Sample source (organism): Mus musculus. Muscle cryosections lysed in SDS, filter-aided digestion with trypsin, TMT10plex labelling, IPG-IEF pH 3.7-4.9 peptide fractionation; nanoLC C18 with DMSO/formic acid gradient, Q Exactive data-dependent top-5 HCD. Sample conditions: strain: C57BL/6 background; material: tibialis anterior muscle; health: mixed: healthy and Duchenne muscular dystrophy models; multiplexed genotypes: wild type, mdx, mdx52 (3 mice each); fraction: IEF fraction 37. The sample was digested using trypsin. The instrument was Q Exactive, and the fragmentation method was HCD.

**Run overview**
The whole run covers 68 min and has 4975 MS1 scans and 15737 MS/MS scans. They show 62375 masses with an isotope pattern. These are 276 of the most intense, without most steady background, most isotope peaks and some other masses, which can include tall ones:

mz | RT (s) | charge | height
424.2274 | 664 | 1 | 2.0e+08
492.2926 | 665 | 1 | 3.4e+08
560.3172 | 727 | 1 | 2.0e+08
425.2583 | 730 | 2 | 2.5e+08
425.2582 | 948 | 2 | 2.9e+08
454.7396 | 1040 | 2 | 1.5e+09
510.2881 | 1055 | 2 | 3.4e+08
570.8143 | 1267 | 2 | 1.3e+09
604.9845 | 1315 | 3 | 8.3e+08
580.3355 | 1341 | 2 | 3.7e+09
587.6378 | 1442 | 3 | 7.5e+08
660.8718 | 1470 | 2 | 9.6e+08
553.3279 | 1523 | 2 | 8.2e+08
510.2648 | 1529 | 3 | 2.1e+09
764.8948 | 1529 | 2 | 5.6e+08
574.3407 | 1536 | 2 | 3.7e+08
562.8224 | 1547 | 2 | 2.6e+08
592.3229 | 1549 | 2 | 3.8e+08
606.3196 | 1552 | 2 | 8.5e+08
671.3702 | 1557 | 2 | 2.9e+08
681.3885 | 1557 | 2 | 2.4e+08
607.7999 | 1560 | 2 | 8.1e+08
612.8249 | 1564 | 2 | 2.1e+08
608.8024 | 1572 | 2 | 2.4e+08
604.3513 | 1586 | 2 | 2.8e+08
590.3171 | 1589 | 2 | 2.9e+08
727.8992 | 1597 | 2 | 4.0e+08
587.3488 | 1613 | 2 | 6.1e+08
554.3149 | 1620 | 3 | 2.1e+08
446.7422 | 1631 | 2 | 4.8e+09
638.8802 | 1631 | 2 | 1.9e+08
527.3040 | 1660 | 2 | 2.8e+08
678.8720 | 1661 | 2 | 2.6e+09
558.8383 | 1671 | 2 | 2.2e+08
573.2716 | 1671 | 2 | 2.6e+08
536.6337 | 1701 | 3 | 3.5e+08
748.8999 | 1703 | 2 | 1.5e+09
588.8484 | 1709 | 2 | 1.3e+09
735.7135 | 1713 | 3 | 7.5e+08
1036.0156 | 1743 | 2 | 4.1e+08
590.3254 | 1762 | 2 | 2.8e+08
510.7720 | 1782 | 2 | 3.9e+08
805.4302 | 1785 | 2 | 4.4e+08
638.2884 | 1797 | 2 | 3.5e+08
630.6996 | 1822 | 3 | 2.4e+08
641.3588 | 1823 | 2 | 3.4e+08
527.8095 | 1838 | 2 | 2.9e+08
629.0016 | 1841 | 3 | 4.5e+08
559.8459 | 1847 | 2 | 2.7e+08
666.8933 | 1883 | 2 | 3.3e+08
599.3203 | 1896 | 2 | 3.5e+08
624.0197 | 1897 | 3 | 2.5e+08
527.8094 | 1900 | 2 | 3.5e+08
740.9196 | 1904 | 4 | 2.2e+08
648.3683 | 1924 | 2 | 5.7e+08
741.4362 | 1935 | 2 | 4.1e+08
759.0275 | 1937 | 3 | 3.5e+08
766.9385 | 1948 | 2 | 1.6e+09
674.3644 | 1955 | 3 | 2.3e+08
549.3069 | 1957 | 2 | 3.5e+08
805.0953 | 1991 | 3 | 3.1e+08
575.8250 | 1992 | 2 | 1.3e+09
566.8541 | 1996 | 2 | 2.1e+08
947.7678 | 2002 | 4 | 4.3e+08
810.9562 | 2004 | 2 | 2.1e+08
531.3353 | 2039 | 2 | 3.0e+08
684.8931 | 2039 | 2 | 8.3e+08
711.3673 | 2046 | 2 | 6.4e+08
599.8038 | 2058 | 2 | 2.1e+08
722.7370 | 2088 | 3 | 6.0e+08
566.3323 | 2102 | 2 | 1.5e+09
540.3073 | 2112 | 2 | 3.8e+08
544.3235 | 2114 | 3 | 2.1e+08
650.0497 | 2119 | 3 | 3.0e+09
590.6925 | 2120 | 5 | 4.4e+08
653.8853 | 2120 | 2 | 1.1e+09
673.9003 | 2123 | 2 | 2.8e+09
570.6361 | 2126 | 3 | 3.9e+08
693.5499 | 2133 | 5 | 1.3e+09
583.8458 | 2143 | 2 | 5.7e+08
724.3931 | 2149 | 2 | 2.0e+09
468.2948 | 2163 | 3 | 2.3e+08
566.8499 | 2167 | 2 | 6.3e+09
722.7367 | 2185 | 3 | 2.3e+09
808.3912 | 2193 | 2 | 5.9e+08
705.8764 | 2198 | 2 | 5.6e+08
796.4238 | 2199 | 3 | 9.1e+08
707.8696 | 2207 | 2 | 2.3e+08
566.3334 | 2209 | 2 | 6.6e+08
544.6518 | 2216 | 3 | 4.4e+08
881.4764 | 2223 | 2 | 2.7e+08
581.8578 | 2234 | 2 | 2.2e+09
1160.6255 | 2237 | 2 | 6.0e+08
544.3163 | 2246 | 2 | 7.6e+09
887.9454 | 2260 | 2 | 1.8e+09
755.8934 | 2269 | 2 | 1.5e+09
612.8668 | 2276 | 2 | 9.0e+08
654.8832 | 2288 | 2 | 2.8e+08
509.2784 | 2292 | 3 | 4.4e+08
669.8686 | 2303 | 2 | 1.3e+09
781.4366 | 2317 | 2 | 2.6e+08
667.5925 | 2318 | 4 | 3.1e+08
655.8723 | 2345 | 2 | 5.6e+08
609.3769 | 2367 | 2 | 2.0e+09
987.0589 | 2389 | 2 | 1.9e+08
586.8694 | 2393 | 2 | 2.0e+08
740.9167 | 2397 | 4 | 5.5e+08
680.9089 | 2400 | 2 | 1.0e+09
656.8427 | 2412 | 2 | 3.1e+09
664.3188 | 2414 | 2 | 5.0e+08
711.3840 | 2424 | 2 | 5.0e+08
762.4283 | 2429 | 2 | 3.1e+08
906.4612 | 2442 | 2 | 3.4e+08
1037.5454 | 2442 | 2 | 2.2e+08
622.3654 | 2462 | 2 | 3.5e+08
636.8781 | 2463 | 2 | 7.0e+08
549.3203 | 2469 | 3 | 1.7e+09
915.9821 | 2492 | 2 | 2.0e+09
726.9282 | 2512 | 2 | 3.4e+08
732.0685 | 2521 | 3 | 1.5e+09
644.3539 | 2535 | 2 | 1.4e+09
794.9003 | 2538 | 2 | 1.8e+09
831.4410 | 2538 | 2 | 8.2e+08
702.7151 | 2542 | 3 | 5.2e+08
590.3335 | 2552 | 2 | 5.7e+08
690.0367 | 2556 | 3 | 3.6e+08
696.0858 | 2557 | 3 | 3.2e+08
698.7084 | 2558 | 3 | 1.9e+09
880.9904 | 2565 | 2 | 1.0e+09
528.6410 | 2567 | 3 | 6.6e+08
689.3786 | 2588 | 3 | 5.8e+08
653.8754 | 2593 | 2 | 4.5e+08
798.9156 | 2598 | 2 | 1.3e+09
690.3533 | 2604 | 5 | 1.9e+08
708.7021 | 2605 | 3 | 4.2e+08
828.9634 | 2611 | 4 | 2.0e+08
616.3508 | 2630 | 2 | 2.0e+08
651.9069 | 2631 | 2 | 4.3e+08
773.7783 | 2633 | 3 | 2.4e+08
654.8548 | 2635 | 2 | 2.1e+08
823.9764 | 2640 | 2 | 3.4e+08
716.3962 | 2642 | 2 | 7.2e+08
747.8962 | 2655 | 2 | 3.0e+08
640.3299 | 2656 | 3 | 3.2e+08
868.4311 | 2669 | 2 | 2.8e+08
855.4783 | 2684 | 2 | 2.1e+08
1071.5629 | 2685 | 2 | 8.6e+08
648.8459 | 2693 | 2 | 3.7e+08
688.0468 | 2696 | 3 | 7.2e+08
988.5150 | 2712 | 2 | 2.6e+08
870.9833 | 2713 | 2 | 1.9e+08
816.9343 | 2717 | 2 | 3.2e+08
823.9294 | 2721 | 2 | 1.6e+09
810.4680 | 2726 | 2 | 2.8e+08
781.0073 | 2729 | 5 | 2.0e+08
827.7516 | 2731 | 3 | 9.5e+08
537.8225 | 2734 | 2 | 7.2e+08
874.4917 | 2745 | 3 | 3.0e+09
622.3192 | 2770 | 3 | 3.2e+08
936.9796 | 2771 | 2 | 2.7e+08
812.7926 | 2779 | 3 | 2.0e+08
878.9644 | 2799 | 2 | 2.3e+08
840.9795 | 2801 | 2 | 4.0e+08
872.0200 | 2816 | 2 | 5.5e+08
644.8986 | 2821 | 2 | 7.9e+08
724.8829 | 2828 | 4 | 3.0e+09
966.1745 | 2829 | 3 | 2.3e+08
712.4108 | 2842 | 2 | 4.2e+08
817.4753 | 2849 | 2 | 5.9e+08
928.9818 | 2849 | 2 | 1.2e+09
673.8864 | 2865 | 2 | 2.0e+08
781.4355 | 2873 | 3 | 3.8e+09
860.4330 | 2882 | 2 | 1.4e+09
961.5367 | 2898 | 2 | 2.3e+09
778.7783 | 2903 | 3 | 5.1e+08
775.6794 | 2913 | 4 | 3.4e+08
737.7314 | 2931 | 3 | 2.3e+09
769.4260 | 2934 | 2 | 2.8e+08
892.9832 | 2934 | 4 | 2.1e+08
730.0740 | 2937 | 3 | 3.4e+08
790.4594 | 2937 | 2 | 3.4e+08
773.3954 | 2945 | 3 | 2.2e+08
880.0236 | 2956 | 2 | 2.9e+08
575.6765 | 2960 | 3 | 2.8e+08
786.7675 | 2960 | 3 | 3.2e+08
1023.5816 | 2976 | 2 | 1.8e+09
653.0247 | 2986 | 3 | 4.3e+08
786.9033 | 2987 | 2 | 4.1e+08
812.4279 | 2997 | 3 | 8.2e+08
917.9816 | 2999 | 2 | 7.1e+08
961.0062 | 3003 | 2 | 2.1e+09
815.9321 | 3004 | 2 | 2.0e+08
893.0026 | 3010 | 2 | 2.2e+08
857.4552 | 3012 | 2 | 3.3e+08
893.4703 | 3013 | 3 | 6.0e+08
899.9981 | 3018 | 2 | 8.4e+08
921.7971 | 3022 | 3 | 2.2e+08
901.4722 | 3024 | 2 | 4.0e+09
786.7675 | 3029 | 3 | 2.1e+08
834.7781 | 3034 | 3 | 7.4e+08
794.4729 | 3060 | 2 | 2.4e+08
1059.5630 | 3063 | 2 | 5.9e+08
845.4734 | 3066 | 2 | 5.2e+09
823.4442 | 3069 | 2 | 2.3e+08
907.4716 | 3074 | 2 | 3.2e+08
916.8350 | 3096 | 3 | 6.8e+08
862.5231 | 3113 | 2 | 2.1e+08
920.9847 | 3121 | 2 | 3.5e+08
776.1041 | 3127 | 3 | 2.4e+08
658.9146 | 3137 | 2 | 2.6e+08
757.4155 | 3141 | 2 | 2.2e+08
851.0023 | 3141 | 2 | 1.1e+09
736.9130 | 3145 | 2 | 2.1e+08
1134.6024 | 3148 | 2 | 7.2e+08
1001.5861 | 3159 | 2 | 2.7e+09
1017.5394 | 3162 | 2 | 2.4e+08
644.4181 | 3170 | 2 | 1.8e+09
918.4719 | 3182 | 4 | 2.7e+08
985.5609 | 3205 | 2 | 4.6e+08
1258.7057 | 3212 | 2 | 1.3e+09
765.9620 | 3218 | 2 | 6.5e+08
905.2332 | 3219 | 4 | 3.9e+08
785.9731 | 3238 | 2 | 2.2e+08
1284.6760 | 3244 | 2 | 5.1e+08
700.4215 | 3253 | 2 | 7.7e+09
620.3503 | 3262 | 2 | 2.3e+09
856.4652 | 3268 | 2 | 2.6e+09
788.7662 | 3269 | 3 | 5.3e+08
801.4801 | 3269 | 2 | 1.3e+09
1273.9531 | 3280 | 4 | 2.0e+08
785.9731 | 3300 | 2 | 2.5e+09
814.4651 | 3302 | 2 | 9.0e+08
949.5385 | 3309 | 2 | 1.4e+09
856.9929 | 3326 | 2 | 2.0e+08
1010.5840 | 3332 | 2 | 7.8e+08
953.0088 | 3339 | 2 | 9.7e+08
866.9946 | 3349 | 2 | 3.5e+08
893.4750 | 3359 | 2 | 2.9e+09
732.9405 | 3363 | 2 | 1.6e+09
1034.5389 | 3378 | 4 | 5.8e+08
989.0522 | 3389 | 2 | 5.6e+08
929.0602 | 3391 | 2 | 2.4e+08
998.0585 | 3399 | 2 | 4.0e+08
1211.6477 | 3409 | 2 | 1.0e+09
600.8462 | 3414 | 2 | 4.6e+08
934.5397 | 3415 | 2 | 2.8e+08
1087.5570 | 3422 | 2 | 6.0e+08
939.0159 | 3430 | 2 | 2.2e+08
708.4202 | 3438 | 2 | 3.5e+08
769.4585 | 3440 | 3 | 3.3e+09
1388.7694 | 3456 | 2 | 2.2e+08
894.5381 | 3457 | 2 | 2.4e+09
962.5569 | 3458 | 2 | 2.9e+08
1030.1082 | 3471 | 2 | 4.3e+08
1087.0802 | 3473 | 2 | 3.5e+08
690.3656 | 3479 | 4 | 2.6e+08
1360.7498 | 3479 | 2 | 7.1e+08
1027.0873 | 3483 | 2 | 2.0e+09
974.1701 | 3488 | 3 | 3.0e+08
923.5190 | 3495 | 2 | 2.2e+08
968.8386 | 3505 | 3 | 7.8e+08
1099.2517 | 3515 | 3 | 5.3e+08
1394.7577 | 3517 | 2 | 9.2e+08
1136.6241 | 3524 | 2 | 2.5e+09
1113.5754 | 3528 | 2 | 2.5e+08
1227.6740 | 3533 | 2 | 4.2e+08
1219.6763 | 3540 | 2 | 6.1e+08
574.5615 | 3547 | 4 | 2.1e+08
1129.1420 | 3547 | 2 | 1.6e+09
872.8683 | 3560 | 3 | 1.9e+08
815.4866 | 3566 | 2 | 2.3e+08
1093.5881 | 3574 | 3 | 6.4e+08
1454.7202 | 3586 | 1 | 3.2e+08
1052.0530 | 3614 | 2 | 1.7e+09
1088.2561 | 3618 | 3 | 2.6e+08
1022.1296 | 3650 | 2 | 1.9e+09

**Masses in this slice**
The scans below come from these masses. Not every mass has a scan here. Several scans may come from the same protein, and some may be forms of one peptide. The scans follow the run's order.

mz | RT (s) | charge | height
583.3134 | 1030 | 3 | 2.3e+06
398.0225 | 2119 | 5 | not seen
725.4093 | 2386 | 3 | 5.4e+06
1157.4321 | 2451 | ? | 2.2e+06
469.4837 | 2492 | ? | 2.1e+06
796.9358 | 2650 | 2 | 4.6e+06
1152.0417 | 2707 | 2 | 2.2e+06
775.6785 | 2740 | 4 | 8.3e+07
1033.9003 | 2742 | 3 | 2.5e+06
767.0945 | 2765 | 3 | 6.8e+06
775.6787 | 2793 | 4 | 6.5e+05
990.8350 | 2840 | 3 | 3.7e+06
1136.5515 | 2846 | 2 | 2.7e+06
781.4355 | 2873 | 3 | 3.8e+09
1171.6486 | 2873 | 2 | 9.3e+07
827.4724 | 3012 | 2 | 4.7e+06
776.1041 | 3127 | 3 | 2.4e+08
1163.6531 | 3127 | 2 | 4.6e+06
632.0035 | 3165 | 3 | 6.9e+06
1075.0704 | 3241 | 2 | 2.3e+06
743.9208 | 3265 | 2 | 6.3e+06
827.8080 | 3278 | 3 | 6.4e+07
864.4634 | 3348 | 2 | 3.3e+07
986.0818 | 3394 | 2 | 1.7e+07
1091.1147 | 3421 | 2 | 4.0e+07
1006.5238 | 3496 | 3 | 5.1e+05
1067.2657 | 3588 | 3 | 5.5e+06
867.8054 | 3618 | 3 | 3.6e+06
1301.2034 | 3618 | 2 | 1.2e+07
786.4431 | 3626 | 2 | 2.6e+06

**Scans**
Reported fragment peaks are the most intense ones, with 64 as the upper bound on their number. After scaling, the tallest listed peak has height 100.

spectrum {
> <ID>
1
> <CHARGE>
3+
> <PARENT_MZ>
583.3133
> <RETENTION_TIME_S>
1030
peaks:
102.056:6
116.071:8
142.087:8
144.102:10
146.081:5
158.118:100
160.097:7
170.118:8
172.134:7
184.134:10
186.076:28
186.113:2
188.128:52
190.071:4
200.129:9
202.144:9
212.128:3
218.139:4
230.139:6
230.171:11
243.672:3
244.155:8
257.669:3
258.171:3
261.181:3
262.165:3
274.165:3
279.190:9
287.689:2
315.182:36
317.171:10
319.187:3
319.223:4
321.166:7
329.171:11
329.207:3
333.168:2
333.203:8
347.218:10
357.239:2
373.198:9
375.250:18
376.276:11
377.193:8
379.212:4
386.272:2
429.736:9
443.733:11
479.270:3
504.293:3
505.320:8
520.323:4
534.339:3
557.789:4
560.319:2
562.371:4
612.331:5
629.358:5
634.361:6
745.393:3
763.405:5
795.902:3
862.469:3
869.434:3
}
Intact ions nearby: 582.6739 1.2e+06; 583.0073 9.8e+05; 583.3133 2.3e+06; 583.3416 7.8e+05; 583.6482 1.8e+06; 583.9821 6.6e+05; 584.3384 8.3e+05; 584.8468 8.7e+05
Peptide: [TMT6plex]-RQDQEVEEEK[TMT6plex]
Match probability: 99%
Source protein: Tubulin-specific chaperone C (Tbcc, Q8VCN9)
Peak labels:
315.182 b3++
230.171 cleaved tag
443.733 b5++
376.276 y1
373.198 y4-H2O++
244.155 y2-H2O++
505.320 y2
102.056 immonium E
634.361 y3
763.405 y4
629.358 b3
612.331 b3-NH3
379.212 b4++
557.789 b7++
869.434 b5-NH3
745.393 y4-H2O
257.669 b2++
862.469 y5
386.272 b1

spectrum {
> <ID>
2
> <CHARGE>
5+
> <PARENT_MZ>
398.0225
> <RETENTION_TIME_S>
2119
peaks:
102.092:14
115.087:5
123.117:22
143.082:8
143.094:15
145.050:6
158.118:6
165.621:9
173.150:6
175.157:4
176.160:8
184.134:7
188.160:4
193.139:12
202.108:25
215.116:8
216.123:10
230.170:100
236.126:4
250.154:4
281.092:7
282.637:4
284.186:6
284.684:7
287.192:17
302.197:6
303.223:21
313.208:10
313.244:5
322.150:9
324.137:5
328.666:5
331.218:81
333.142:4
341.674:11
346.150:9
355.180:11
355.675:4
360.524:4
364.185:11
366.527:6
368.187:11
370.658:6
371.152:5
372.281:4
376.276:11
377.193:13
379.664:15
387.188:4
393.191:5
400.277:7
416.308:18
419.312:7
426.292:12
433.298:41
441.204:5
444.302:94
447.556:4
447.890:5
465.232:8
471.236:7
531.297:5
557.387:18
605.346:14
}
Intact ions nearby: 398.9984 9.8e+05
Peptide: [TMT6plex]-TLLAAGDK[TMT6plex]DGDGK[TMT6plex] + a calcium ion in place of two protons (+37.947 Da) (site open)
Match probability: 90%
Source protein: Parvalbumin alpha (Pvalb, P32848)
Peak labels:
230.170 cleaved tag
444.302 b2
331.218 b1
433.298 y2
303.223 a1
557.387 b3
416.308 a2
379.664 y5++
605.346 y4
426.292 b2-H2O
376.276 y1
143.082 internal-AA
370.658 y5-H2O++
115.087 internal-AA-CO
371.152 y5-NH3++
531.297 y3-NH3

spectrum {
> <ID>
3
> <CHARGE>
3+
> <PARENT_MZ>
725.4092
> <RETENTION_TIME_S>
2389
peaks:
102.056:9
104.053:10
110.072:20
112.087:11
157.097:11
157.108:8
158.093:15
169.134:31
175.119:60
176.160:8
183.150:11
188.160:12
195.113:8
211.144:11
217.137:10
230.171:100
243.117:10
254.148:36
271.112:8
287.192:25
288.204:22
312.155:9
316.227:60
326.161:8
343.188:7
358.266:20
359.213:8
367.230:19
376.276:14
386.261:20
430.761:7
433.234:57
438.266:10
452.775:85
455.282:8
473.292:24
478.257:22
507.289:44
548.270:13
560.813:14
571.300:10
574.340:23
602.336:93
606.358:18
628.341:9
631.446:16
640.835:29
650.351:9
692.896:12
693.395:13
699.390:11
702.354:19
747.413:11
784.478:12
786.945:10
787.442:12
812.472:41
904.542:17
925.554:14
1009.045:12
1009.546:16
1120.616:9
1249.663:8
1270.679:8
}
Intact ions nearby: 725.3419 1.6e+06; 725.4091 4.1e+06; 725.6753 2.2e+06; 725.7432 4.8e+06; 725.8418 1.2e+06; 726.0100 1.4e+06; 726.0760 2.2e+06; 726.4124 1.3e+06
Peptide: [TMT6plex]-GVSEPLLETDTGDK[TMT6plex]VR
Match probability: 99%
Source protein: Lysosomal alpha-mannosidase (Man2b1, O09159)
Peak labels:
230.171 cleaved tag
602.336 b4
452.775 y6++
175.119 y1
316.227 y3++
812.472 b6
287.192 b1
473.292 b3
574.340 a4
358.266 a2
386.261 b2
904.542 y6
631.446 y3
158.093 y1-NH3
925.554 b7
560.813 y8++
784.478 a6
787.442 y12++ M+1
112.087 immonium R-NH3
183.150 internal-PL-CO
211.144 internal-PL
699.390 b5
786.945 y12++
102.056 immonium E
1120.616 y8
1270.679 b10
455.282 b3-H2O
1249.663 y9
157.108 y1-H2O

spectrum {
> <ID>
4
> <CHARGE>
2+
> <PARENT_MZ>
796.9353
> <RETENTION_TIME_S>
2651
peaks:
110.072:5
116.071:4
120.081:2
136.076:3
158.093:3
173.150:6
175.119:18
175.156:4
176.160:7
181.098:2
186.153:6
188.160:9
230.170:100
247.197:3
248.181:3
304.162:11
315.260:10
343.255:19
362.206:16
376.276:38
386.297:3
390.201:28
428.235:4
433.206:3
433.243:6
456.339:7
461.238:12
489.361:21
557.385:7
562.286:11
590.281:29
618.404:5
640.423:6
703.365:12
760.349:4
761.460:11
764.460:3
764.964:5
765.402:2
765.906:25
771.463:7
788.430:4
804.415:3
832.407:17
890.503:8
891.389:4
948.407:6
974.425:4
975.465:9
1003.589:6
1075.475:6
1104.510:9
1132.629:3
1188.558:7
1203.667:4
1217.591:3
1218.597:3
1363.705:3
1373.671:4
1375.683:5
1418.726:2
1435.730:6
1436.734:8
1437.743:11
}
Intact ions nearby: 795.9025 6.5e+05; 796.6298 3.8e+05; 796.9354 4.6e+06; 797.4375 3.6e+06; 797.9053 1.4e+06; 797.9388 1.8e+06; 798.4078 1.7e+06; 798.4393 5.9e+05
Peptide: [TMT6plex]-C[Carbamidomethyl]AELEE[Methyl]ELK[TMT6plex]
Match probability: 90%
Source protein: Tropomyosin alpha-1 chain (Tpm1, P58771)
Peak labels:
230.170 cleaved tag
376.276 y1
590.281 b3
390.201 b1
489.361 y2
832.407 b5
362.206 a1
461.238 b2
703.365 b4
761.460 y4
562.286 a3
975.465 b6
1104.510 b7
890.503 y5
1003.589 y6
433.243 a2
618.404 y3
1203.667 y8
804.415 a5
1218.597 b8 M+1
1217.591 b8
1132.629 y7

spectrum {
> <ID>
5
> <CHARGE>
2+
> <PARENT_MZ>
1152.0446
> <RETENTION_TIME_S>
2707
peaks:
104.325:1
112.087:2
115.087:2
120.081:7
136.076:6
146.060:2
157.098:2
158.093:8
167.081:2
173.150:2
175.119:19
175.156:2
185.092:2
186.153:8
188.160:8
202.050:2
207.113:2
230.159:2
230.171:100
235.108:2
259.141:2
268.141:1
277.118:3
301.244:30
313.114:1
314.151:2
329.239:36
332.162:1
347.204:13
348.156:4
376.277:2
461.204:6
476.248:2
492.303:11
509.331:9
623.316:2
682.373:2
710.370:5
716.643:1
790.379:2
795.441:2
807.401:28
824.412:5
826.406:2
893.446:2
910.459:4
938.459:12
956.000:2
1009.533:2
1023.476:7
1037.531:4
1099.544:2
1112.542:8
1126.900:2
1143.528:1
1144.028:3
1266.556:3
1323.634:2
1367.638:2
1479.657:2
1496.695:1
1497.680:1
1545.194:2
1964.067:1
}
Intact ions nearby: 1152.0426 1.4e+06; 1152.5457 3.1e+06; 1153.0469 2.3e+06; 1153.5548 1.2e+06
Peptide: [TMT6plex]-VYW[Dioxidation]NNVNESEPSFEATR
Match probability: 90%
Source protein: ATP-binding cassette sub-family C member 9 (Abcc9, P70170)
Peak labels:
230.171 cleaved tag
329.239 b1
301.244 a1
807.401 y7
175.119 y1
347.204 y3
938.459 b5
492.303 b2
158.093 y1-NH3
120.081 immonium F
1023.476 y9
461.204 internal-EPSF
136.076 immonium Y
710.370 b3
824.412 b4
910.459 a5
1037.531 b6
348.156 internal-FEA
277.118 internal-FE
1266.556 y11
1144.028 p-NH3++ M+1
167.081 internal-PS-H2O
207.113 internal-SF-CO
235.108 internal-SF
1367.638 b9
682.373 a3
314.151 internal-PSF-H2O
112.087 immonium R-NH3
1009.533 a6
259.141 y2-NH3
476.248 y4
790.379 y7-NH3
157.098 internal-PS-CO
623.316 y5
185.092 internal-PS
1143.528 p-NH3++
1496.695 b10
332.162 internal-PSF

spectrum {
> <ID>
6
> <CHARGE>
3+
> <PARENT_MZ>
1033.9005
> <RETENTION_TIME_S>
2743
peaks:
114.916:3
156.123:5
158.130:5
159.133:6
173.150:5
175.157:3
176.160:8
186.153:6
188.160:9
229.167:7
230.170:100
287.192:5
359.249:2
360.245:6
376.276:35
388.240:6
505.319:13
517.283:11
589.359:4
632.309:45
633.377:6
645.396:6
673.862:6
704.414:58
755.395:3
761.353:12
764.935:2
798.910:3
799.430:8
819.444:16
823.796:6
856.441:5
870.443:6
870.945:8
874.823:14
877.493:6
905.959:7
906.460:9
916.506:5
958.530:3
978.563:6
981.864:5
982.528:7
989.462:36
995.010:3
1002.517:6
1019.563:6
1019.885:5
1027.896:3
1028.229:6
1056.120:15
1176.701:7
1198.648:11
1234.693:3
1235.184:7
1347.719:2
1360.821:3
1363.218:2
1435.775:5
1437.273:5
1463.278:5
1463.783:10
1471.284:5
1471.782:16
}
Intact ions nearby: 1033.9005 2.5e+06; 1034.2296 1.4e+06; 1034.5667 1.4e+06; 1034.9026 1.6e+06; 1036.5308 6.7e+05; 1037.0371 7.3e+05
Peptide: [TMT6plex]-GTEDELDK[TMT6plex]YSE[Methyl]ALK[TMT6plex]DAQEK[TMT6plex]
Match probability: 90%
Source protein: Tropomyosin alpha-1 chain (Tpm1, P58771) (or a close relative)
Peak labels:
230.170 cleaved tag
704.414 y4
632.309 b4
989.462 b7
376.276 y1
819.444 y5
1056.120 y12++
505.319 y2
761.353 b5
1198.648 b15++
517.283 b3
906.460 b12++ M+1
870.945 b11++ M+1
1176.701 y6
905.959 b12++
633.377 y3
1028.229 p-NH3+++
645.396 y7++
673.862 b8++
360.245 a2
870.443 b11++
388.240 b2
877.493 y11++
287.192 b1
1360.821 y8
755.395 b9++
1027.896 p-H2O+++
798.910 b10++
1234.693 y15++
1347.719 y17-H2O++
359.249 y1-NH3

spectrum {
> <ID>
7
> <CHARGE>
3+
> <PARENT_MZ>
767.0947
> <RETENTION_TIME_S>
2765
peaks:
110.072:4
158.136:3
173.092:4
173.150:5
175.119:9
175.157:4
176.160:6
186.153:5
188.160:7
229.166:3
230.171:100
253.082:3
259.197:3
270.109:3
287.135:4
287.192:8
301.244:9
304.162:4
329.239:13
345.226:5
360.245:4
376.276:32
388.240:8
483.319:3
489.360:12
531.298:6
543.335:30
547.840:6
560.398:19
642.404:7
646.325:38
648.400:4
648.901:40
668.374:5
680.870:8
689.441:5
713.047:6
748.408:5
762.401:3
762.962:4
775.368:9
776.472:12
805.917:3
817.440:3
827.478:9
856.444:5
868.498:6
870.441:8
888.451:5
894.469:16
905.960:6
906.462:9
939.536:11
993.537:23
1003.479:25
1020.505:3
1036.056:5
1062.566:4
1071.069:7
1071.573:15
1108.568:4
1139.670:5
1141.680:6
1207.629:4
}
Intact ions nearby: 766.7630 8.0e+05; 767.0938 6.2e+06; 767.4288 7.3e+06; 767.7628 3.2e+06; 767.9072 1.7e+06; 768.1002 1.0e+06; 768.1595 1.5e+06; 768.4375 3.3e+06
Relative to scan 6, this peptide measures about 800.42 Da lighter. Recurring here: scan 6's b1, b2, b11++, b12++ and y1. Moved by the same mass: scan 6's y8 to 560.398 (y3 here).
Peptide: [TMT6plex]-GTE[Methyl]DELDK[TMT6plex]YSEALK[TMT6plex]
Match probability: 90%
Source protein: Tropomyosin alpha-1 chain (Tpm1, P58771) (or a close relative)
Peak labels:
230.171 cleaved tag
648.901 y7++
646.325 b4
376.276 y1
1003.479 b7
560.398 y3
489.360 y2
776.472 y5
939.536 y6
906.462 b12++ M+1
775.368 b5
827.478 y10++
870.441 b11++
680.870 b8++
287.192 b1
388.240 b2
905.960 b12++
531.298 b3
689.441 y4
345.226 y4++
888.451 b6
762.962 y9++
360.245 a2
259.197 a1
762.401 b9++
805.917 b10++

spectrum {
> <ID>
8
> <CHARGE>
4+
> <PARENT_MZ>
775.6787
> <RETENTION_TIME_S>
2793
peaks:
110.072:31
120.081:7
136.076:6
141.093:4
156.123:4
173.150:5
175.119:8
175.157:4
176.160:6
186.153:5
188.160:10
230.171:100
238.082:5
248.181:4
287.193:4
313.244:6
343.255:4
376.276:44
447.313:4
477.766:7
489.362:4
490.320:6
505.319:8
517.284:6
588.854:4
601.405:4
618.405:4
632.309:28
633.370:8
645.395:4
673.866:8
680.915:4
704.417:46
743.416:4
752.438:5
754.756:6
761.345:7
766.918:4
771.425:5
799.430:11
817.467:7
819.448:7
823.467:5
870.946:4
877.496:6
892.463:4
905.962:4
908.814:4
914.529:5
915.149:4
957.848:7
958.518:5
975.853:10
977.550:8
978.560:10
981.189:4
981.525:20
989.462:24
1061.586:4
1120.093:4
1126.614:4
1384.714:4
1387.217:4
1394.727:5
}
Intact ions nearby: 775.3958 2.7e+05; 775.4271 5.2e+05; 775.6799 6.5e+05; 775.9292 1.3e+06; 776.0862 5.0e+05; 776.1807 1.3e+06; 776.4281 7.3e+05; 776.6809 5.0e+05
The same neutral mass as scan 6, in a different charge state. Shared peaks include scan 6's b12++, y1, y2, y3, y4, y5, y7++ and y11++.
Peptide: [TMT6plex]-GTEDELDK[TMT6plex]YSE[Methyl]ALK[TMT6plex]DAQEK[TMT6plex]
Match probability: 90%
Source protein: Tropomyosin alpha-1 chain (Tpm1, P58771) (or a close relative)
Peak labels:
230.171 cleaved tag
704.417 y4
376.276 y1
632.309 b4
989.462 b7
799.430 b15+++
673.866 b8++
633.370 y3
505.319 y2
819.448 y5
761.345 b5
877.496 y11++
517.284 b3
136.076 immonium Y
771.425 p-NH3++++
752.438 y9++
823.467 y15+++
588.854 y6++
680.915 y8++
905.962 b12++
287.193 b1
645.395 y7++
908.814 b18+++

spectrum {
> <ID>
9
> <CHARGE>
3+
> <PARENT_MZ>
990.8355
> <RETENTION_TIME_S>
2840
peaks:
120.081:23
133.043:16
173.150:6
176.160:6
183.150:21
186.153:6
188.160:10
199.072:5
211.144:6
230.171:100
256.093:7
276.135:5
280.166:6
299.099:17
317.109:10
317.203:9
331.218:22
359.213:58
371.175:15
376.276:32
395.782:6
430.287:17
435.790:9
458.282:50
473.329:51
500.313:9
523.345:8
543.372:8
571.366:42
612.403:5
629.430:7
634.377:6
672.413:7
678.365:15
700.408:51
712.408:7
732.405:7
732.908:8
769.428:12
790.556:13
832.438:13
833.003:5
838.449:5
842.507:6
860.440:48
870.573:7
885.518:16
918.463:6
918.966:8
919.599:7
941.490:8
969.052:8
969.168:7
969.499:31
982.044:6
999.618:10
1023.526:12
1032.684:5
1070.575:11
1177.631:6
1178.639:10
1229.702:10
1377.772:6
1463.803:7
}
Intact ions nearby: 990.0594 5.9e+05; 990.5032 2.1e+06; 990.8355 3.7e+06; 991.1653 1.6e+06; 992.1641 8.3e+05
Peptide: [TMT6plex]-EVLEC[Carbamidomethyl]PIC[Carbamidomethyl]M[Oxidation]ESFTEEQLRPK[TMT6plex] with an M+1 precursor
Match probability: 98%
Source protein: E3 ubiquitin-protein ligase TRIM32 (Trim32, Q8CH72)
Peak labels:
230.171 cleaved tag
359.213 b1
473.329 y2
700.408 b4
458.282 b2
860.440 b5
571.366 b3
376.276 y1
969.499 p-CH4SO+++ M+1
120.081 immonium F
331.218 a1
183.150 internal-PI-CO
430.287 a2
133.043 immonium C(cam)
371.175 internal-C[Carbamidomethyl]PI
1070.575 b7
1229.702 y8
999.618 y6
500.313 y6++
435.790 y5++
732.908 y10++ M+1
543.372 a3
629.430 y3
969.168 p-CH4SO+++
870.573 y5
672.413 a4
1463.803 y10
732.405 y10++
211.144 internal-PI
612.403 y3-NH3

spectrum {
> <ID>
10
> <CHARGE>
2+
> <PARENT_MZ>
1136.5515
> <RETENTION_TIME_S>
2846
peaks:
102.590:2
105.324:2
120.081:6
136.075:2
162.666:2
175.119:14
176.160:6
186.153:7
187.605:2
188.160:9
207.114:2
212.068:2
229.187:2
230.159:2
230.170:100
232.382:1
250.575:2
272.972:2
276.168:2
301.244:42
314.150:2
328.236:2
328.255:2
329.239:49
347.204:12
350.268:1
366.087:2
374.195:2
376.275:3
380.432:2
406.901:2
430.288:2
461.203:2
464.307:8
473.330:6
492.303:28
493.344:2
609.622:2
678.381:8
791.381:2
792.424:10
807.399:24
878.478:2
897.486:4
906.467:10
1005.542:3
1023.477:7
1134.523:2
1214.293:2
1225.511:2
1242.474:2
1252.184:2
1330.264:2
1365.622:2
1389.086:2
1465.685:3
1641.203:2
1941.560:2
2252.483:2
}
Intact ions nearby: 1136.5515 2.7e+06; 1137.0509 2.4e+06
Peptide: [TMT6plex]-VYWNNVNESEPSFEATR with an M+1 precursor
Match probability: 99%
Source protein: ATP-binding cassette sub-family C member 9 (Abcc9, P70170)
Peak labels:
230.170 cleaved tag
329.239 b1
301.244 a1
492.303 b2
807.399 y7
175.119 y1
347.204 y3
906.467 b5
792.424 b4
678.381 b3
464.307 a2
1023.477 y9
120.081 immonium F
1005.542 b6
276.168 y2
878.478 a5
461.203 internal-EPSF
1365.622 y12
136.075 immonium Y

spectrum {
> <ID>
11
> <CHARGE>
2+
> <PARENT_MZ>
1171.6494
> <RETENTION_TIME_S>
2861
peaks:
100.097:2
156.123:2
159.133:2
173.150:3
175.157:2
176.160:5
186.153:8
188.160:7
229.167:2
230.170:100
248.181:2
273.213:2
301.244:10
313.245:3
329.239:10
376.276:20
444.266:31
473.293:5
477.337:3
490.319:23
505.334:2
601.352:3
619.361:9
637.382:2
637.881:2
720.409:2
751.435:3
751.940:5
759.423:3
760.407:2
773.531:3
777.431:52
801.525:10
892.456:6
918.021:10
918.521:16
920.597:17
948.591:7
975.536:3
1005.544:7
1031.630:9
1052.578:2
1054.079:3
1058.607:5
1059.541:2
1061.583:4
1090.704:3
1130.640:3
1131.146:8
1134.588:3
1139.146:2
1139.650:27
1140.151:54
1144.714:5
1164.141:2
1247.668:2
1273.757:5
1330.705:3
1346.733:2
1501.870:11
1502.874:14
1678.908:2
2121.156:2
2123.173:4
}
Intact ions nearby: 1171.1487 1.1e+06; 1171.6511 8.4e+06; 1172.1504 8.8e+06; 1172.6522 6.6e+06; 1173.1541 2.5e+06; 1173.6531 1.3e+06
Peptide: [TMT6plex]-VDK[TMT6plex]FM[Oxidation]IELDGTENK[TMT6plex]
Match probability: 99%
Source protein: Beta-enolase (Eno3, P21550)
Peak labels:
230.170 cleaved tag
1140.151 p-CH4SO++ M+1
777.431 y5
444.266 b2
1139.650 p-CH4SO++
490.319 y2
376.276 y1
920.597 a4
1502.874 b9-CH4SO M+1
1501.870 b9-CH4SO
301.244 a1
329.239 b1
801.525 b3
1031.630 b5-CH4SO
619.361 y3
1005.544 y7
948.591 b4
892.456 y6
473.293 y2-NH3
1273.757 b7-CH4SO
1144.714 b6-CH4SO
759.423 y5-H2O
1134.588 y8
1330.705 y10-CH4SO
773.531 a3
601.352 y3-H2O
760.407 y5-NH3
1247.668 y9
720.409 y4

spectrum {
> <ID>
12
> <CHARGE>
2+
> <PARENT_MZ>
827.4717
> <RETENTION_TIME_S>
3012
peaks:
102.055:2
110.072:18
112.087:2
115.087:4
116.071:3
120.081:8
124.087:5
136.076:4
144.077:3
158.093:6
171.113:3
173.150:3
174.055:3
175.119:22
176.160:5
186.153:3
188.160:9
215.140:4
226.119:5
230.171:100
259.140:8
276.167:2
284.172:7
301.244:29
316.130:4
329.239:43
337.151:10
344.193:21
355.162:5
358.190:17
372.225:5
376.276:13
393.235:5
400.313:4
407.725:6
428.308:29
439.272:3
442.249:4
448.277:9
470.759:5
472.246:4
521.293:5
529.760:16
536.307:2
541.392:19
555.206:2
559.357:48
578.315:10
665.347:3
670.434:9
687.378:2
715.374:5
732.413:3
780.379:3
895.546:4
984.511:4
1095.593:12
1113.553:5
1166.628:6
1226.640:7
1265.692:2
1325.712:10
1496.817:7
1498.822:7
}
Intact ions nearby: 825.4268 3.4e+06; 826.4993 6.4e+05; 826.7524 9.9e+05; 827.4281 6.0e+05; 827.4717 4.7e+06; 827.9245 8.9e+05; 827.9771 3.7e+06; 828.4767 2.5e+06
Peptide: [TMT6plex]-VVIEDGVGD[Dehydrated]AVLTR
Match probability: 65%
Other candidates: [TMT6plex]-VVIED[Dehydrated]GVGDAVLTR (prob. 20%)
Source protein: Complement C3 (C3, P01027)
Peak labels, taking the likeliest candidate:
230.171 cleaved tag
559.357 y5
329.239 b1
301.244 a1
428.308 b2
175.119 y1
541.392 b3
1095.593 b9
1325.712 y13
670.434 b4
259.140 y2-NH3
1226.640 y12
158.093 y1-NH3
1166.628 b10
372.225 y3-NH3
1113.553 y11
400.313 a2
984.511 y10
215.140 internal-LT
171.113 internal-AV
276.167 y2
102.055 immonium E
1265.692 b11
112.087 immonium R-NH3

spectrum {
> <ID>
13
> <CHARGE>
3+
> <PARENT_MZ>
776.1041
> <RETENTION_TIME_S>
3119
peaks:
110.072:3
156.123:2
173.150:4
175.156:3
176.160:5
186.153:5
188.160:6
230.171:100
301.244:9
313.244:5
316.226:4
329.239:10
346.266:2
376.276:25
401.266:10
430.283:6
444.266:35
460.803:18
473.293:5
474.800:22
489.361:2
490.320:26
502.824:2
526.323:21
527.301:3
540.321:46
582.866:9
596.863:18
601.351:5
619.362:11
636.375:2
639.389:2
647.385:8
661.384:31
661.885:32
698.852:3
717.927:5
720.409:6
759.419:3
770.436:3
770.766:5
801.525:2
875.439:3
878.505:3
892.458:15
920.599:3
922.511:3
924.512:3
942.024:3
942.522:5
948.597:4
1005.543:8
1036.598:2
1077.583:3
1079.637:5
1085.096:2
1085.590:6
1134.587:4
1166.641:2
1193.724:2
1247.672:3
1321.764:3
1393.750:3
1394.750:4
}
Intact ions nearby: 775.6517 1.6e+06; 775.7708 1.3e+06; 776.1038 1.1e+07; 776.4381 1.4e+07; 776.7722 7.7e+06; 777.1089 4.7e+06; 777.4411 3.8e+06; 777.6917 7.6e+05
Against scan 11, the neutral mass is about 15.99 Da lighter. Shared peaks include scan 11's y1, y2, y3, y4, y6, y7, y8 and y9.
Peptide: [TMT6plex]-VDK[TMT6plex]FMIELDGTENK[TMT6plex]
Match probability: 99%
Source protein: Beta-enolase (Eno3, P21550)
Peak labels:
230.171 cleaved tag
540.321 b5++
444.266 b2
661.885 b7++ M+1
661.384 b7++
490.320 y2
376.276 y1
474.800 b4++
596.863 b6++
892.458 y6
619.362 y3
329.239 b1
401.266 b3++
301.244 a1
1005.543 y7
720.409 y4
942.522 y12++ M+1
770.766 p-NH3+++ M+1
473.293 y2-NH3
601.351 y3-H2O
717.927 b8++
1079.637 b5
1134.587 y8
948.597 b4
770.436 p-NH3+++
942.024 y12++
1321.764 b7
1247.672 y9
920.599 a4
875.439 y6-NH3
759.419 y5-H2O
636.375 internal-K[TMT6plex]FM
801.525 b3

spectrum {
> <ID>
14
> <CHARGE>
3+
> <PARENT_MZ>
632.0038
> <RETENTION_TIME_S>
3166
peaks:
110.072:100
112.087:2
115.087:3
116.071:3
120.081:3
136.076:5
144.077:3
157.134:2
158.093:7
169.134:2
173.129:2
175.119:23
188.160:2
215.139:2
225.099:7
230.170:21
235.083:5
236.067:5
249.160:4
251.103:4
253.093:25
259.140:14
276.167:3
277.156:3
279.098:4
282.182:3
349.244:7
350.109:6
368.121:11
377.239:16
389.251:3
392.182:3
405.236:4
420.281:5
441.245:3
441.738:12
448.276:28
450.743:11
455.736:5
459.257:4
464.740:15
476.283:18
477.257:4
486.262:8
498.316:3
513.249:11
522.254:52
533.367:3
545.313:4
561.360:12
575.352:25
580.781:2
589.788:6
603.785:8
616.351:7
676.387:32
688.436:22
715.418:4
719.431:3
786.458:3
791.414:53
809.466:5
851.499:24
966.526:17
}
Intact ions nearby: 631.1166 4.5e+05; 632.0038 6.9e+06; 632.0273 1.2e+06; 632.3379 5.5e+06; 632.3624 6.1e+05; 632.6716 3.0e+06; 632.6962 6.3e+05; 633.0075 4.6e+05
Peptide: [TMT6plex]-FAIDDHDYLVSLTR
Match probability: 99%
Source protein: Phosphatidylinositol 5-phosphate 4-kinase type-2 gamma (Pip4k2c, Q91XU3)
Peak labels:
110.072 immonium H
791.414 b5
522.254 b7++
676.387 b4
448.276 b2
253.093 internal-DH
575.352 y5
851.499 y7
175.119 y1
688.436 y6
230.170 cleaved tag
476.283 y4
966.526 y8
377.239 b1
464.740 b6++
259.140 y2-NH3
561.360 b3
368.121 internal-DDH
513.249 b7-H2O++
603.785 b8++
349.244 a1
158.093 y1-NH3
225.099 internal-DH-CO
136.076 immonium Y
420.281 a2
455.736 b6-H2O++
459.257 y4-NH3
279.098 internal-DY
249.160 internal-YL-CO
251.103 internal-DY-CO
277.156 internal-YL
533.367 a3
392.182 internal-DYL
276.167 y2
389.251 y3
120.081 immonium F
215.139 internal-LT
112.087 immonium R-NH3

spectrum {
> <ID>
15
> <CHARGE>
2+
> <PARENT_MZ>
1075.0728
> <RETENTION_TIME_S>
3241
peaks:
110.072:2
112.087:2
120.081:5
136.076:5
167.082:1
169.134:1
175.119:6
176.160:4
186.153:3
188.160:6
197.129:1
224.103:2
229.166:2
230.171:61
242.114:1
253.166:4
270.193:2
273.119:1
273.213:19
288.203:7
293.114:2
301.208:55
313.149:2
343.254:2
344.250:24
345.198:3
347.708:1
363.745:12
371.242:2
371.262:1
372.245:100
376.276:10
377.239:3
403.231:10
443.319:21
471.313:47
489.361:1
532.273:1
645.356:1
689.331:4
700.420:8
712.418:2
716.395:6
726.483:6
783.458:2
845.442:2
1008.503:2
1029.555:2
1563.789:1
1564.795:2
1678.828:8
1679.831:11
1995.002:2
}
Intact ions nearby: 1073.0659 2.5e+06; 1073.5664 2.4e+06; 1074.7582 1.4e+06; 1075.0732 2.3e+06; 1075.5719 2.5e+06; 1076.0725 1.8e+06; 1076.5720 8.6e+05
Peptide: [TMT6plex]-AAVPSGASTGIYEALELRD
Match probability: 99%
Source protein: Beta-enolase (Eno3, P21550) (or a close relative)
Peak labels:
372.245 b2
230.171 cleaved tag
301.208 b1
471.313 b3
344.250 a2
443.319 a3
273.213 a1
1679.831 y16 M+1
403.231 y3
1678.828 y16
716.395 y6
136.076 immonium Y
293.114 internal-YE
1008.503 y8
270.193 internal-LR
224.103 internal-PSG-H2O
783.458 b7
112.087 immonium R-NH3
712.418 b6
845.442 y7
313.149 internal-PSGA
169.134 internal-VP-CO
532.273 y4
242.114 internal-PSG
645.356 y5
273.119 y2-NH3
197.129 internal-VP

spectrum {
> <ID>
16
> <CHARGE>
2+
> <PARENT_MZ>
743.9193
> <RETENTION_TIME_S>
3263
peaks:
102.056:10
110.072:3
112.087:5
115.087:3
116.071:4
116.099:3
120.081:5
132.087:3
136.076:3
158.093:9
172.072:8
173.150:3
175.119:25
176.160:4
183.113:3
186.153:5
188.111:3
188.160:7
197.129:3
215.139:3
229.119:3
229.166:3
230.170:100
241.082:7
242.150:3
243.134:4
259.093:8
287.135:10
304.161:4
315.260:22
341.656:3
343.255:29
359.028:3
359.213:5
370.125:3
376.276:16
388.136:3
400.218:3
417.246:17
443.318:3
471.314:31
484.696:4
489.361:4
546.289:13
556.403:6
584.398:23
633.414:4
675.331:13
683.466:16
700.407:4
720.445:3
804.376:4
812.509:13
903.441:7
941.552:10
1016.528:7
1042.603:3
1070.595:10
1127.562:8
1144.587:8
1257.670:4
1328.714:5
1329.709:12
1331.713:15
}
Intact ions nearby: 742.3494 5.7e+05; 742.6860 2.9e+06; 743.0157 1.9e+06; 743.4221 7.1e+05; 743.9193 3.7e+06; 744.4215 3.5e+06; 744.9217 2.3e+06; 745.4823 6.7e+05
Peptide: none found

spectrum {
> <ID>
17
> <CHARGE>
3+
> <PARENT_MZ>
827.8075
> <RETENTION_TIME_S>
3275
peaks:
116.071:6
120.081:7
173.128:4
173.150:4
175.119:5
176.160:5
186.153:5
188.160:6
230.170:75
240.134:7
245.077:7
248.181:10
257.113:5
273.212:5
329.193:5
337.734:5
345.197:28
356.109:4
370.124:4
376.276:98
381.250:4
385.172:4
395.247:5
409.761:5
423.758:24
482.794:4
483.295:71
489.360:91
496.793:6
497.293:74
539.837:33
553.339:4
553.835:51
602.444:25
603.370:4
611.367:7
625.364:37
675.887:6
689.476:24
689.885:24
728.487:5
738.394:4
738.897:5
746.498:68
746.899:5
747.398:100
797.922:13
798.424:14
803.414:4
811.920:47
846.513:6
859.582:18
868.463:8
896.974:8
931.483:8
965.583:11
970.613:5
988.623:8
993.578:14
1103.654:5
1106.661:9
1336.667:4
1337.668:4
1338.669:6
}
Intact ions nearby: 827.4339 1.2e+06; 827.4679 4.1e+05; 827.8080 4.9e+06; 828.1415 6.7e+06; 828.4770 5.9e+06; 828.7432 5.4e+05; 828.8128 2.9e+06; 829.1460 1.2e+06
Peptide: [TMT6plex]-DK[TMT6plex]SGFIE[Methyl]EDELGSILK[TMT6plex]
Match probability: 85%
Source protein: Parvalbumin alpha (Pvalb, P32848)
Peak labels:
747.398 b9++
376.276 y1
489.360 y2
230.170 cleaved tag
497.293 b5++
746.498 y5
553.835 b6++
811.920 b10++
625.364 b7++
345.197 b1
602.444 y3
689.885 b8++
423.758 b4++
689.476 y4
859.582 y6
993.578 b5
965.583 a5
1106.661 b6
868.463 b11++
931.483 b13-H2O++
896.974 b12++
988.623 y7
120.081 immonium F
245.077 internal-ED
846.513 b4
970.613 y7-H2O
728.487 y5-H2O
1103.654 y8
395.247 b3++
738.897 b9-H2O++ M+1
738.394 b9-H2O++

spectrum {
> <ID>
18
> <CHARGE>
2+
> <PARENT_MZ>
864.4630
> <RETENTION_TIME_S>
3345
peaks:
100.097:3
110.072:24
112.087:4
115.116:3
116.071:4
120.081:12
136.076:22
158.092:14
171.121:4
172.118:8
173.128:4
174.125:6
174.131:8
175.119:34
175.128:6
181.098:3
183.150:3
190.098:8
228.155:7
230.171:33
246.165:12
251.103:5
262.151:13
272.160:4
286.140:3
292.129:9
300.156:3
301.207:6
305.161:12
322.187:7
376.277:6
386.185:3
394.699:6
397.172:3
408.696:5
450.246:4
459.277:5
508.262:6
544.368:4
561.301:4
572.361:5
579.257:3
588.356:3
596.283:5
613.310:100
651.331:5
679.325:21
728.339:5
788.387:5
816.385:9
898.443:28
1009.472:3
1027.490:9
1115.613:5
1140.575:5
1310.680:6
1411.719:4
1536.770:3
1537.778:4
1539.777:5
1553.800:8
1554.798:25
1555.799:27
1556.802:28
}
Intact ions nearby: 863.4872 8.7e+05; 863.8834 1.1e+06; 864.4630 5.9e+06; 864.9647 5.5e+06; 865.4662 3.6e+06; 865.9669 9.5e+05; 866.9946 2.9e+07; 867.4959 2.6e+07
Peptide: no confident match

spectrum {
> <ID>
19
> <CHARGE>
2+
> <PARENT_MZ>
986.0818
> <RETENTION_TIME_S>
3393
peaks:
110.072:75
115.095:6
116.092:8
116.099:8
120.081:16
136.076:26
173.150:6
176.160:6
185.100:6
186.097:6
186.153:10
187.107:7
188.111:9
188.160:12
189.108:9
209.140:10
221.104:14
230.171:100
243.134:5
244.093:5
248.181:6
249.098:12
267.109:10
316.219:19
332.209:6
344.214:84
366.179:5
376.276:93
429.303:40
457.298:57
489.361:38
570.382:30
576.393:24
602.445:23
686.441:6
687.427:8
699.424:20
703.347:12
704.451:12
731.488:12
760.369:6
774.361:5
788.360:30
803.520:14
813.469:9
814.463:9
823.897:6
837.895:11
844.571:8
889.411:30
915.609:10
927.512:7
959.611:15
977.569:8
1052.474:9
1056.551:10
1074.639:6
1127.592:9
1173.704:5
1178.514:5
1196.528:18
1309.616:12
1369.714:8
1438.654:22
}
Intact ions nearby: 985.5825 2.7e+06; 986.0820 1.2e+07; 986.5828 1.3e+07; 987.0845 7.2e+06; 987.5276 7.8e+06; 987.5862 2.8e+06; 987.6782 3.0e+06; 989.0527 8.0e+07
Peptide: [TMT6plex]-NILENNEALELLK[TMT6plex]
Match probability: 99%
Source protein: Beta-enolase (Eno3, P21550)
Peak labels:
230.171 cleaved tag
376.276 y1
344.214 b1
457.298 b2
429.303 a2
489.361 y2
570.382 b3
602.445 y3
699.424 b4
316.219 a1
731.488 y4
915.609 y6
1056.551 b7
813.469 b5
1127.592 b8
977.569 p-NH3++
844.571 y5
1369.714 b10
927.512 b6
243.134 internal-LE
244.093 internal-EN

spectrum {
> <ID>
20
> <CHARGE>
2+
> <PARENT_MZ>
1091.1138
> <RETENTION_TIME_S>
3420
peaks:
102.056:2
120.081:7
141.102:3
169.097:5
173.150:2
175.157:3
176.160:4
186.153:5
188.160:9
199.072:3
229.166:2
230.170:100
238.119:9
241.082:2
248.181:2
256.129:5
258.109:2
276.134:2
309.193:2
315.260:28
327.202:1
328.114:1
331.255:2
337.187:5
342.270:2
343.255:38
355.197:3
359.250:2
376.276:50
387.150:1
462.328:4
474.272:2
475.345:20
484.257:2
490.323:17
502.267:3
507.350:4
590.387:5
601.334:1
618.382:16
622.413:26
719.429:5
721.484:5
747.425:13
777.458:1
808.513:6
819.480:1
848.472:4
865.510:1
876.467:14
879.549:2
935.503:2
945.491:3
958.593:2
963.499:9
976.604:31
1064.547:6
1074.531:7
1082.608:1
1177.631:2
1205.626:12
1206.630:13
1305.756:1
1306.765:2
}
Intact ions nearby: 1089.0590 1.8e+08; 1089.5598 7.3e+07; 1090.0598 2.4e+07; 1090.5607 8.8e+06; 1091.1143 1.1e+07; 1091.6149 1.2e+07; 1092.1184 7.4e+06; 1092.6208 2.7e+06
Peptide: [TMT6plex]-IFQEESEIPASVFVK[TMT6plex]
Match probability: 99%
Source protein: Caveolae-associated protein 2 (Cavin2, Q63918)
Peak labels:
230.170 cleaved tag
376.276 y1
343.255 b1
976.604 y7
315.260 a1
622.413 y3
475.345 y2
490.323 b2
618.382 b3
876.467 b5
747.425 b4
1206.630 b8 M+1
1205.626 b8
238.119 internal-PAS-H2O
963.499 b6
120.081 immonium F
1074.531 b7-H2O
808.513 y5
719.429 a4
721.484 y4
169.097 internal-PA
256.129 internal-PAS
590.387 a3
462.328 a2
848.472 a5
502.267 internal-PASVF
355.197 internal-PASV
141.102 internal-PA-CO
945.491 b6-H2O
935.503 a6
1177.631 a8
276.134 internal-FQ
879.549 y6
359.250 y1-NH3
1306.765 y10 M+1
102.056 immonium E
958.593 y7-H2O
258.109 internal-QE
387.150 internal-QEE
601.334 internal-PASVFV
1082.608 p-NH3++
1305.756 y10

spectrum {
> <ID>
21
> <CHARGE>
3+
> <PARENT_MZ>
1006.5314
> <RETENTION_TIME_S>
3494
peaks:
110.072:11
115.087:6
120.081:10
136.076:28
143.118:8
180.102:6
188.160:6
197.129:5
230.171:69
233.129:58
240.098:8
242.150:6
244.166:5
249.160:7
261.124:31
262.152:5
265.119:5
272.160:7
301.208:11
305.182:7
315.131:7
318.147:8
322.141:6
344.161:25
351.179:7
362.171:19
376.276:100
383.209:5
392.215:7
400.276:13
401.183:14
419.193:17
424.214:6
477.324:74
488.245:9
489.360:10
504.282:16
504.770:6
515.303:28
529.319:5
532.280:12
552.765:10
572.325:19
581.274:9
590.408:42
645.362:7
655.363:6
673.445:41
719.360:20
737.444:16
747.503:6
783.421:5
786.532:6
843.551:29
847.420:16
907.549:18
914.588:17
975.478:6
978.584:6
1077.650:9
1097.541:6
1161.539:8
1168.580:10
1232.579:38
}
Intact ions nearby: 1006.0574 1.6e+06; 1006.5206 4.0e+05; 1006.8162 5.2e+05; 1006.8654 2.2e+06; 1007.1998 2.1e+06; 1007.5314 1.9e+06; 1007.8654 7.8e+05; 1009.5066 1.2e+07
Peptide: [TMT6plex]-AVDGM[Oxidation]QQEGAPYTGILYAGIM[Oxidation]LTK[TMT6plex]
Match probability: 99%
Source protein: Trifunctional purine biosynthetic protein adenosine-3 (Gart, Q64737)
Peak labels:
376.276 y1
477.324 y2
230.171 cleaved tag
233.129 internal-PY-CO
590.408 y3
673.445 y4-CH4SO
1232.579 b10
261.124 internal-PY
843.551 y6-CH4SO
515.303 b3
136.076 immonium Y
344.161 internal-PYT-H2O
719.360 b5
362.171 internal-PYT
572.325 b4
907.549 y6
914.588 y7-CH4SO
419.193 internal-PYTG
737.444 y4
847.420 b6
400.276 b2
532.280 internal-PYTGI
301.208 b1
1168.580 b10-CH4SO
1077.650 y8-CH4SO
318.147 internal-GIM[Oxidation]
1161.539 b9
272.160 internal-TGI
315.131 internal-QEG
645.362 internal-PYTGIL
322.141 internal-YTG
786.532 y5-CH4SO
242.150 internal-AGI
975.478 b7
978.584 y7
1097.541 b9-CH4SO
655.363 b5-CH4SO
265.119 internal-YT
783.421 b6-CH4SO

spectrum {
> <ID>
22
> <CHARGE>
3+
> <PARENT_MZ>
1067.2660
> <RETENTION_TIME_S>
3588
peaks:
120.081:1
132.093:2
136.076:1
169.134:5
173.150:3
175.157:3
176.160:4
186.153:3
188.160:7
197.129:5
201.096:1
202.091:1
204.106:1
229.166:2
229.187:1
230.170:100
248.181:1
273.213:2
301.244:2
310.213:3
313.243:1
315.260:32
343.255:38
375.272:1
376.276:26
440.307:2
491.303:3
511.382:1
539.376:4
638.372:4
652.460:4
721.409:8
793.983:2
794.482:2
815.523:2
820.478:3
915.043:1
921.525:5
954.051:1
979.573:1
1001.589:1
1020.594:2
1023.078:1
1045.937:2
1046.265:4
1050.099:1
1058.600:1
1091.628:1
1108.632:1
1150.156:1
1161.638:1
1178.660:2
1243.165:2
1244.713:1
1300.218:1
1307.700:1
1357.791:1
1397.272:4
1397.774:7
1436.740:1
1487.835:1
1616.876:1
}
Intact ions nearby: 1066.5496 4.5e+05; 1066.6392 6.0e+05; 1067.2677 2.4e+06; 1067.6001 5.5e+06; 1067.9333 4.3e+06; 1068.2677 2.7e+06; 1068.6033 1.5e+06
Peptide: [TMT6plex]-IPVLYGEVEK[TMT6plex]LEESAVTVM[Oxidation]FDK[TMT6plex]
Match probability: 99%
Source protein: Methionine adenosyltransferase 2 subunit beta (Mat2b, Q99LB6)
Peak labels:
230.170 cleaved tag
343.255 b1
315.260 a1
376.276 y1
721.409 y4-CH4SO
921.525 y6-CH4SO
638.372 y3
1046.265 p-CH4SO+++ M+1
539.376 b3
652.460 b4
310.213 internal-PVL
491.303 y2
820.478 y5-CH4SO
794.482 b10++ M+1
1020.594 y7-CH4SO
440.307 b2
1045.937 p-CH4SO+++
815.523 b5
793.983 b10++
1178.660 y9-CH4SO
1001.589 b7
1091.628 y8-CH4SO
136.076 immonium Y
1307.700 y10-CH4SO
1436.740 y11-CH4SO
1023.078 b14++
979.573 b13++
511.382 a3
1150.156 b17-NH3++
1058.600 b15++
120.081 immonium F
915.043 b12++

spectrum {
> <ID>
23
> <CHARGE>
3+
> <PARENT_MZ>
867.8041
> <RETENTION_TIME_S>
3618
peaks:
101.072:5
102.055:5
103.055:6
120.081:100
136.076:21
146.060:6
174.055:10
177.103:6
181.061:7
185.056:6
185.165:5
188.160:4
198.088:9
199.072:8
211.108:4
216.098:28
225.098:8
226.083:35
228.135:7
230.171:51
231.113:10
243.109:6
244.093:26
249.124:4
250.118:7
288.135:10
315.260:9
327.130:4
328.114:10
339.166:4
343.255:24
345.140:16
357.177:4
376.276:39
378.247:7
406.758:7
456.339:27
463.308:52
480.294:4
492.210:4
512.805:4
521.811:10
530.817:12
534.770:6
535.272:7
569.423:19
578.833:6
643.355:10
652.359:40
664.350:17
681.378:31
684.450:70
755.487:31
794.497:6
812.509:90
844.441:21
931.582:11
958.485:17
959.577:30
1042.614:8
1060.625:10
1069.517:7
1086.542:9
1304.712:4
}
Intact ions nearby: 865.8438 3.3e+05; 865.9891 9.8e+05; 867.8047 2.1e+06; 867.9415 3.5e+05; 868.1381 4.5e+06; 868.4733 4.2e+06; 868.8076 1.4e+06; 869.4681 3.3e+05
Peptide: [TMT6plex]-ILLDAGFTNELVQNYW[Dioxidation]SK[TMT6plex]
Match probability: 90%
Source protein: Voltage-dependent calcium channel subunit alpha-2/delta-1 (Cacna2d1, O08532)
Peak labels:
120.081 immonium F
812.509 b6
684.450 b4
463.308 y2
230.171 cleaved tag
376.276 y1
226.083 internal-NE-H2O
681.378 y3
755.487 b5
959.577 b7
216.098 internal-TN
456.339 b2
244.093 internal-NE
343.255 b1
844.441 y4
136.076 immonium Y
569.423 b3
958.485 y5
664.350 y3-NH3
345.140 internal-TNE
931.582 a7
231.113 internal-FT-H2O
1060.625 b8
1086.542 y6
315.260 a1
198.088 internal-TN-H2O
1042.614 b8-H2O
1069.517 y6-NH3
535.272 y6-H2O++ M+1
228.135 internal-VQ
534.770 y6-H2O++
243.109 internal-QN
794.497 b6-H2O
102.055 immonium E
101.072 immonium Q
339.166 internal-NEL-H2O
249.124 internal-FT
357.177 internal-NEL
327.130 internal-TNE-H2O
492.210 internal-FTNE

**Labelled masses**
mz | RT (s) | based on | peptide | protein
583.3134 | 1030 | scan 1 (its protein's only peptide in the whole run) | [TMT6plex]-RQDQEVEEEK[TMT6plex] | Tbcc (rests on one peptide)
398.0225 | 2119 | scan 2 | [TMT6plex]-TLLAAGDK[TMT6plex]DGDGK[TMT6plex] with a calcium ion in place of two protons (+37.947 Da); the site is not settled | Pvalb
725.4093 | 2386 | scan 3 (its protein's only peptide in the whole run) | [TMT6plex]-GVSEPLLETDTGDK[TMT6plex]VR | Man2b1 (rests on one peptide)
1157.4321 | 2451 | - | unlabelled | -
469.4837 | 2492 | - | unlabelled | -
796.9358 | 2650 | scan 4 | [TMT6plex]-C[Carbamidomethyl]AELEE[Methyl]ELK[TMT6plex] | Tpm1
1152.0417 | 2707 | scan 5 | [TMT6plex]-VYW[Dioxidation]NNVNESEPSFEATR | Abcc9
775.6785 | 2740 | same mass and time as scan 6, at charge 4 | [TMT6plex]-GTEDELDK[TMT6plex]YSE[Methyl]ALK[TMT6plex]DAQEK[TMT6plex] | Tpm1 (or a close relative)
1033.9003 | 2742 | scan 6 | [TMT6plex]-GTEDELDK[TMT6plex]YSE[Methyl]ALK[TMT6plex]DAQEK[TMT6plex] | Tpm1 (or a close relative)
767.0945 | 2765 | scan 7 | [TMT6plex]-GTE[Methyl]DELDK[TMT6plex]YSEALK[TMT6plex] | Tpm1 (or a close relative)
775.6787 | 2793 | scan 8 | [TMT6plex]-GTEDELDK[TMT6plex]YSE[Methyl]ALK[TMT6plex]DAQEK[TMT6plex] | Tpm1 (or a close relative)
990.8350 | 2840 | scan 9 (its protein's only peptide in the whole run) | [TMT6plex]-EVLEC[Carbamidomethyl]PIC[Carbamidomethyl]M[Oxidation]ESFTEEQLRPK[TMT6plex] with an M+1 precursor | Trim32 (rests on one peptide)
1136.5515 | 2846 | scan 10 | [TMT6plex]-VYWNNVNESEPSFEATR with an M+1 precursor | Abcc9
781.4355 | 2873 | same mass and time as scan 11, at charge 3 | [TMT6plex]-VDK[TMT6plex]FM[Oxidation]IELDGTENK[TMT6plex] | Eno3
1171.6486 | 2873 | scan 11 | [TMT6plex]-VDK[TMT6plex]FM[Oxidation]IELDGTENK[TMT6plex] | Eno3
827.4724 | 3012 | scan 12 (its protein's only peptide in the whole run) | [TMT6plex]-VVIEDGVGD[Dehydrated]AVLTR (site uncertain) | C3 (rests on one peptide)
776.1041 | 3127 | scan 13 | [TMT6plex]-VDK[TMT6plex]FMIELDGTENK[TMT6plex] | Eno3
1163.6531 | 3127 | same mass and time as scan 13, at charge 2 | [TMT6plex]-VDK[TMT6plex]FMIELDGTENK[TMT6plex] | Eno3
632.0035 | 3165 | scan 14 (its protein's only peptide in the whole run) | [TMT6plex]-FAIDDHDYLVSLTR | Pip4k2c (rests on one peptide)
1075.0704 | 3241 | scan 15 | [TMT6plex]-AAVPSGASTGIYEALELRD | Eno3 (or a close relative)
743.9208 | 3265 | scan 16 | unlabelled | -
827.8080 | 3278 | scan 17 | [TMT6plex]-DK[TMT6plex]SGFIE[Methyl]EDELGSILK[TMT6plex] | Pvalb
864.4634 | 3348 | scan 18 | unlabelled | -
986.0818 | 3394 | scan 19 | [TMT6plex]-NILENNEALELLK[TMT6plex] | Eno3
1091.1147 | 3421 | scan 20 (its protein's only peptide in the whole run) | [TMT6plex]-IFQEESEIPASVFVK[TMT6plex] | Cavin2 (rests on one peptide)
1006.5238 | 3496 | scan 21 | [TMT6plex]-AVDGM[Oxidation]QQEGAPYTGILYAGIM[Oxidation]LTK[TMT6plex] | Gart
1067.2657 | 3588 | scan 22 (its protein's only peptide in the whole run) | [TMT6plex]-IPVLYGEVEK[TMT6plex]LEESAVTVM[Oxidation]FDK[TMT6plex] | Mat2b (rests on one peptide)
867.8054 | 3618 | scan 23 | [TMT6plex]-ILLDAGFTNELVQNYW[Dioxidation]SK[TMT6plex] | Cacna2d1
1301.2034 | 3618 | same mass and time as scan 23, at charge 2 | [TMT6plex]-ILLDAGFTNELVQNYW[Dioxidation]SK[TMT6plex] | Cacna2d1
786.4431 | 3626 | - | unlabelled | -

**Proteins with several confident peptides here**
- Scans 2 and 17: 2 peptides of Parvalbumin alpha (Pvalb, P32848). These scans cover residues 54-69 and 85-97 of its 110 residues.
- Scans 4, 6, 7 and 8: 3 peptides of Tropomyosin alpha-1 chain (Tpm1, P58771). These scans cover residues 52-70 and 190-198 of its 284 residues. 2 of the peptides could also come from a close relative.
- Scans 11, 13, 15 and 19: 3 peptides of Beta-enolase (Eno3, P21550). These scans cover residues 33-51, 90-103 and 216-228 of its 434 residues. 1 of the peptides could also come from a close relative.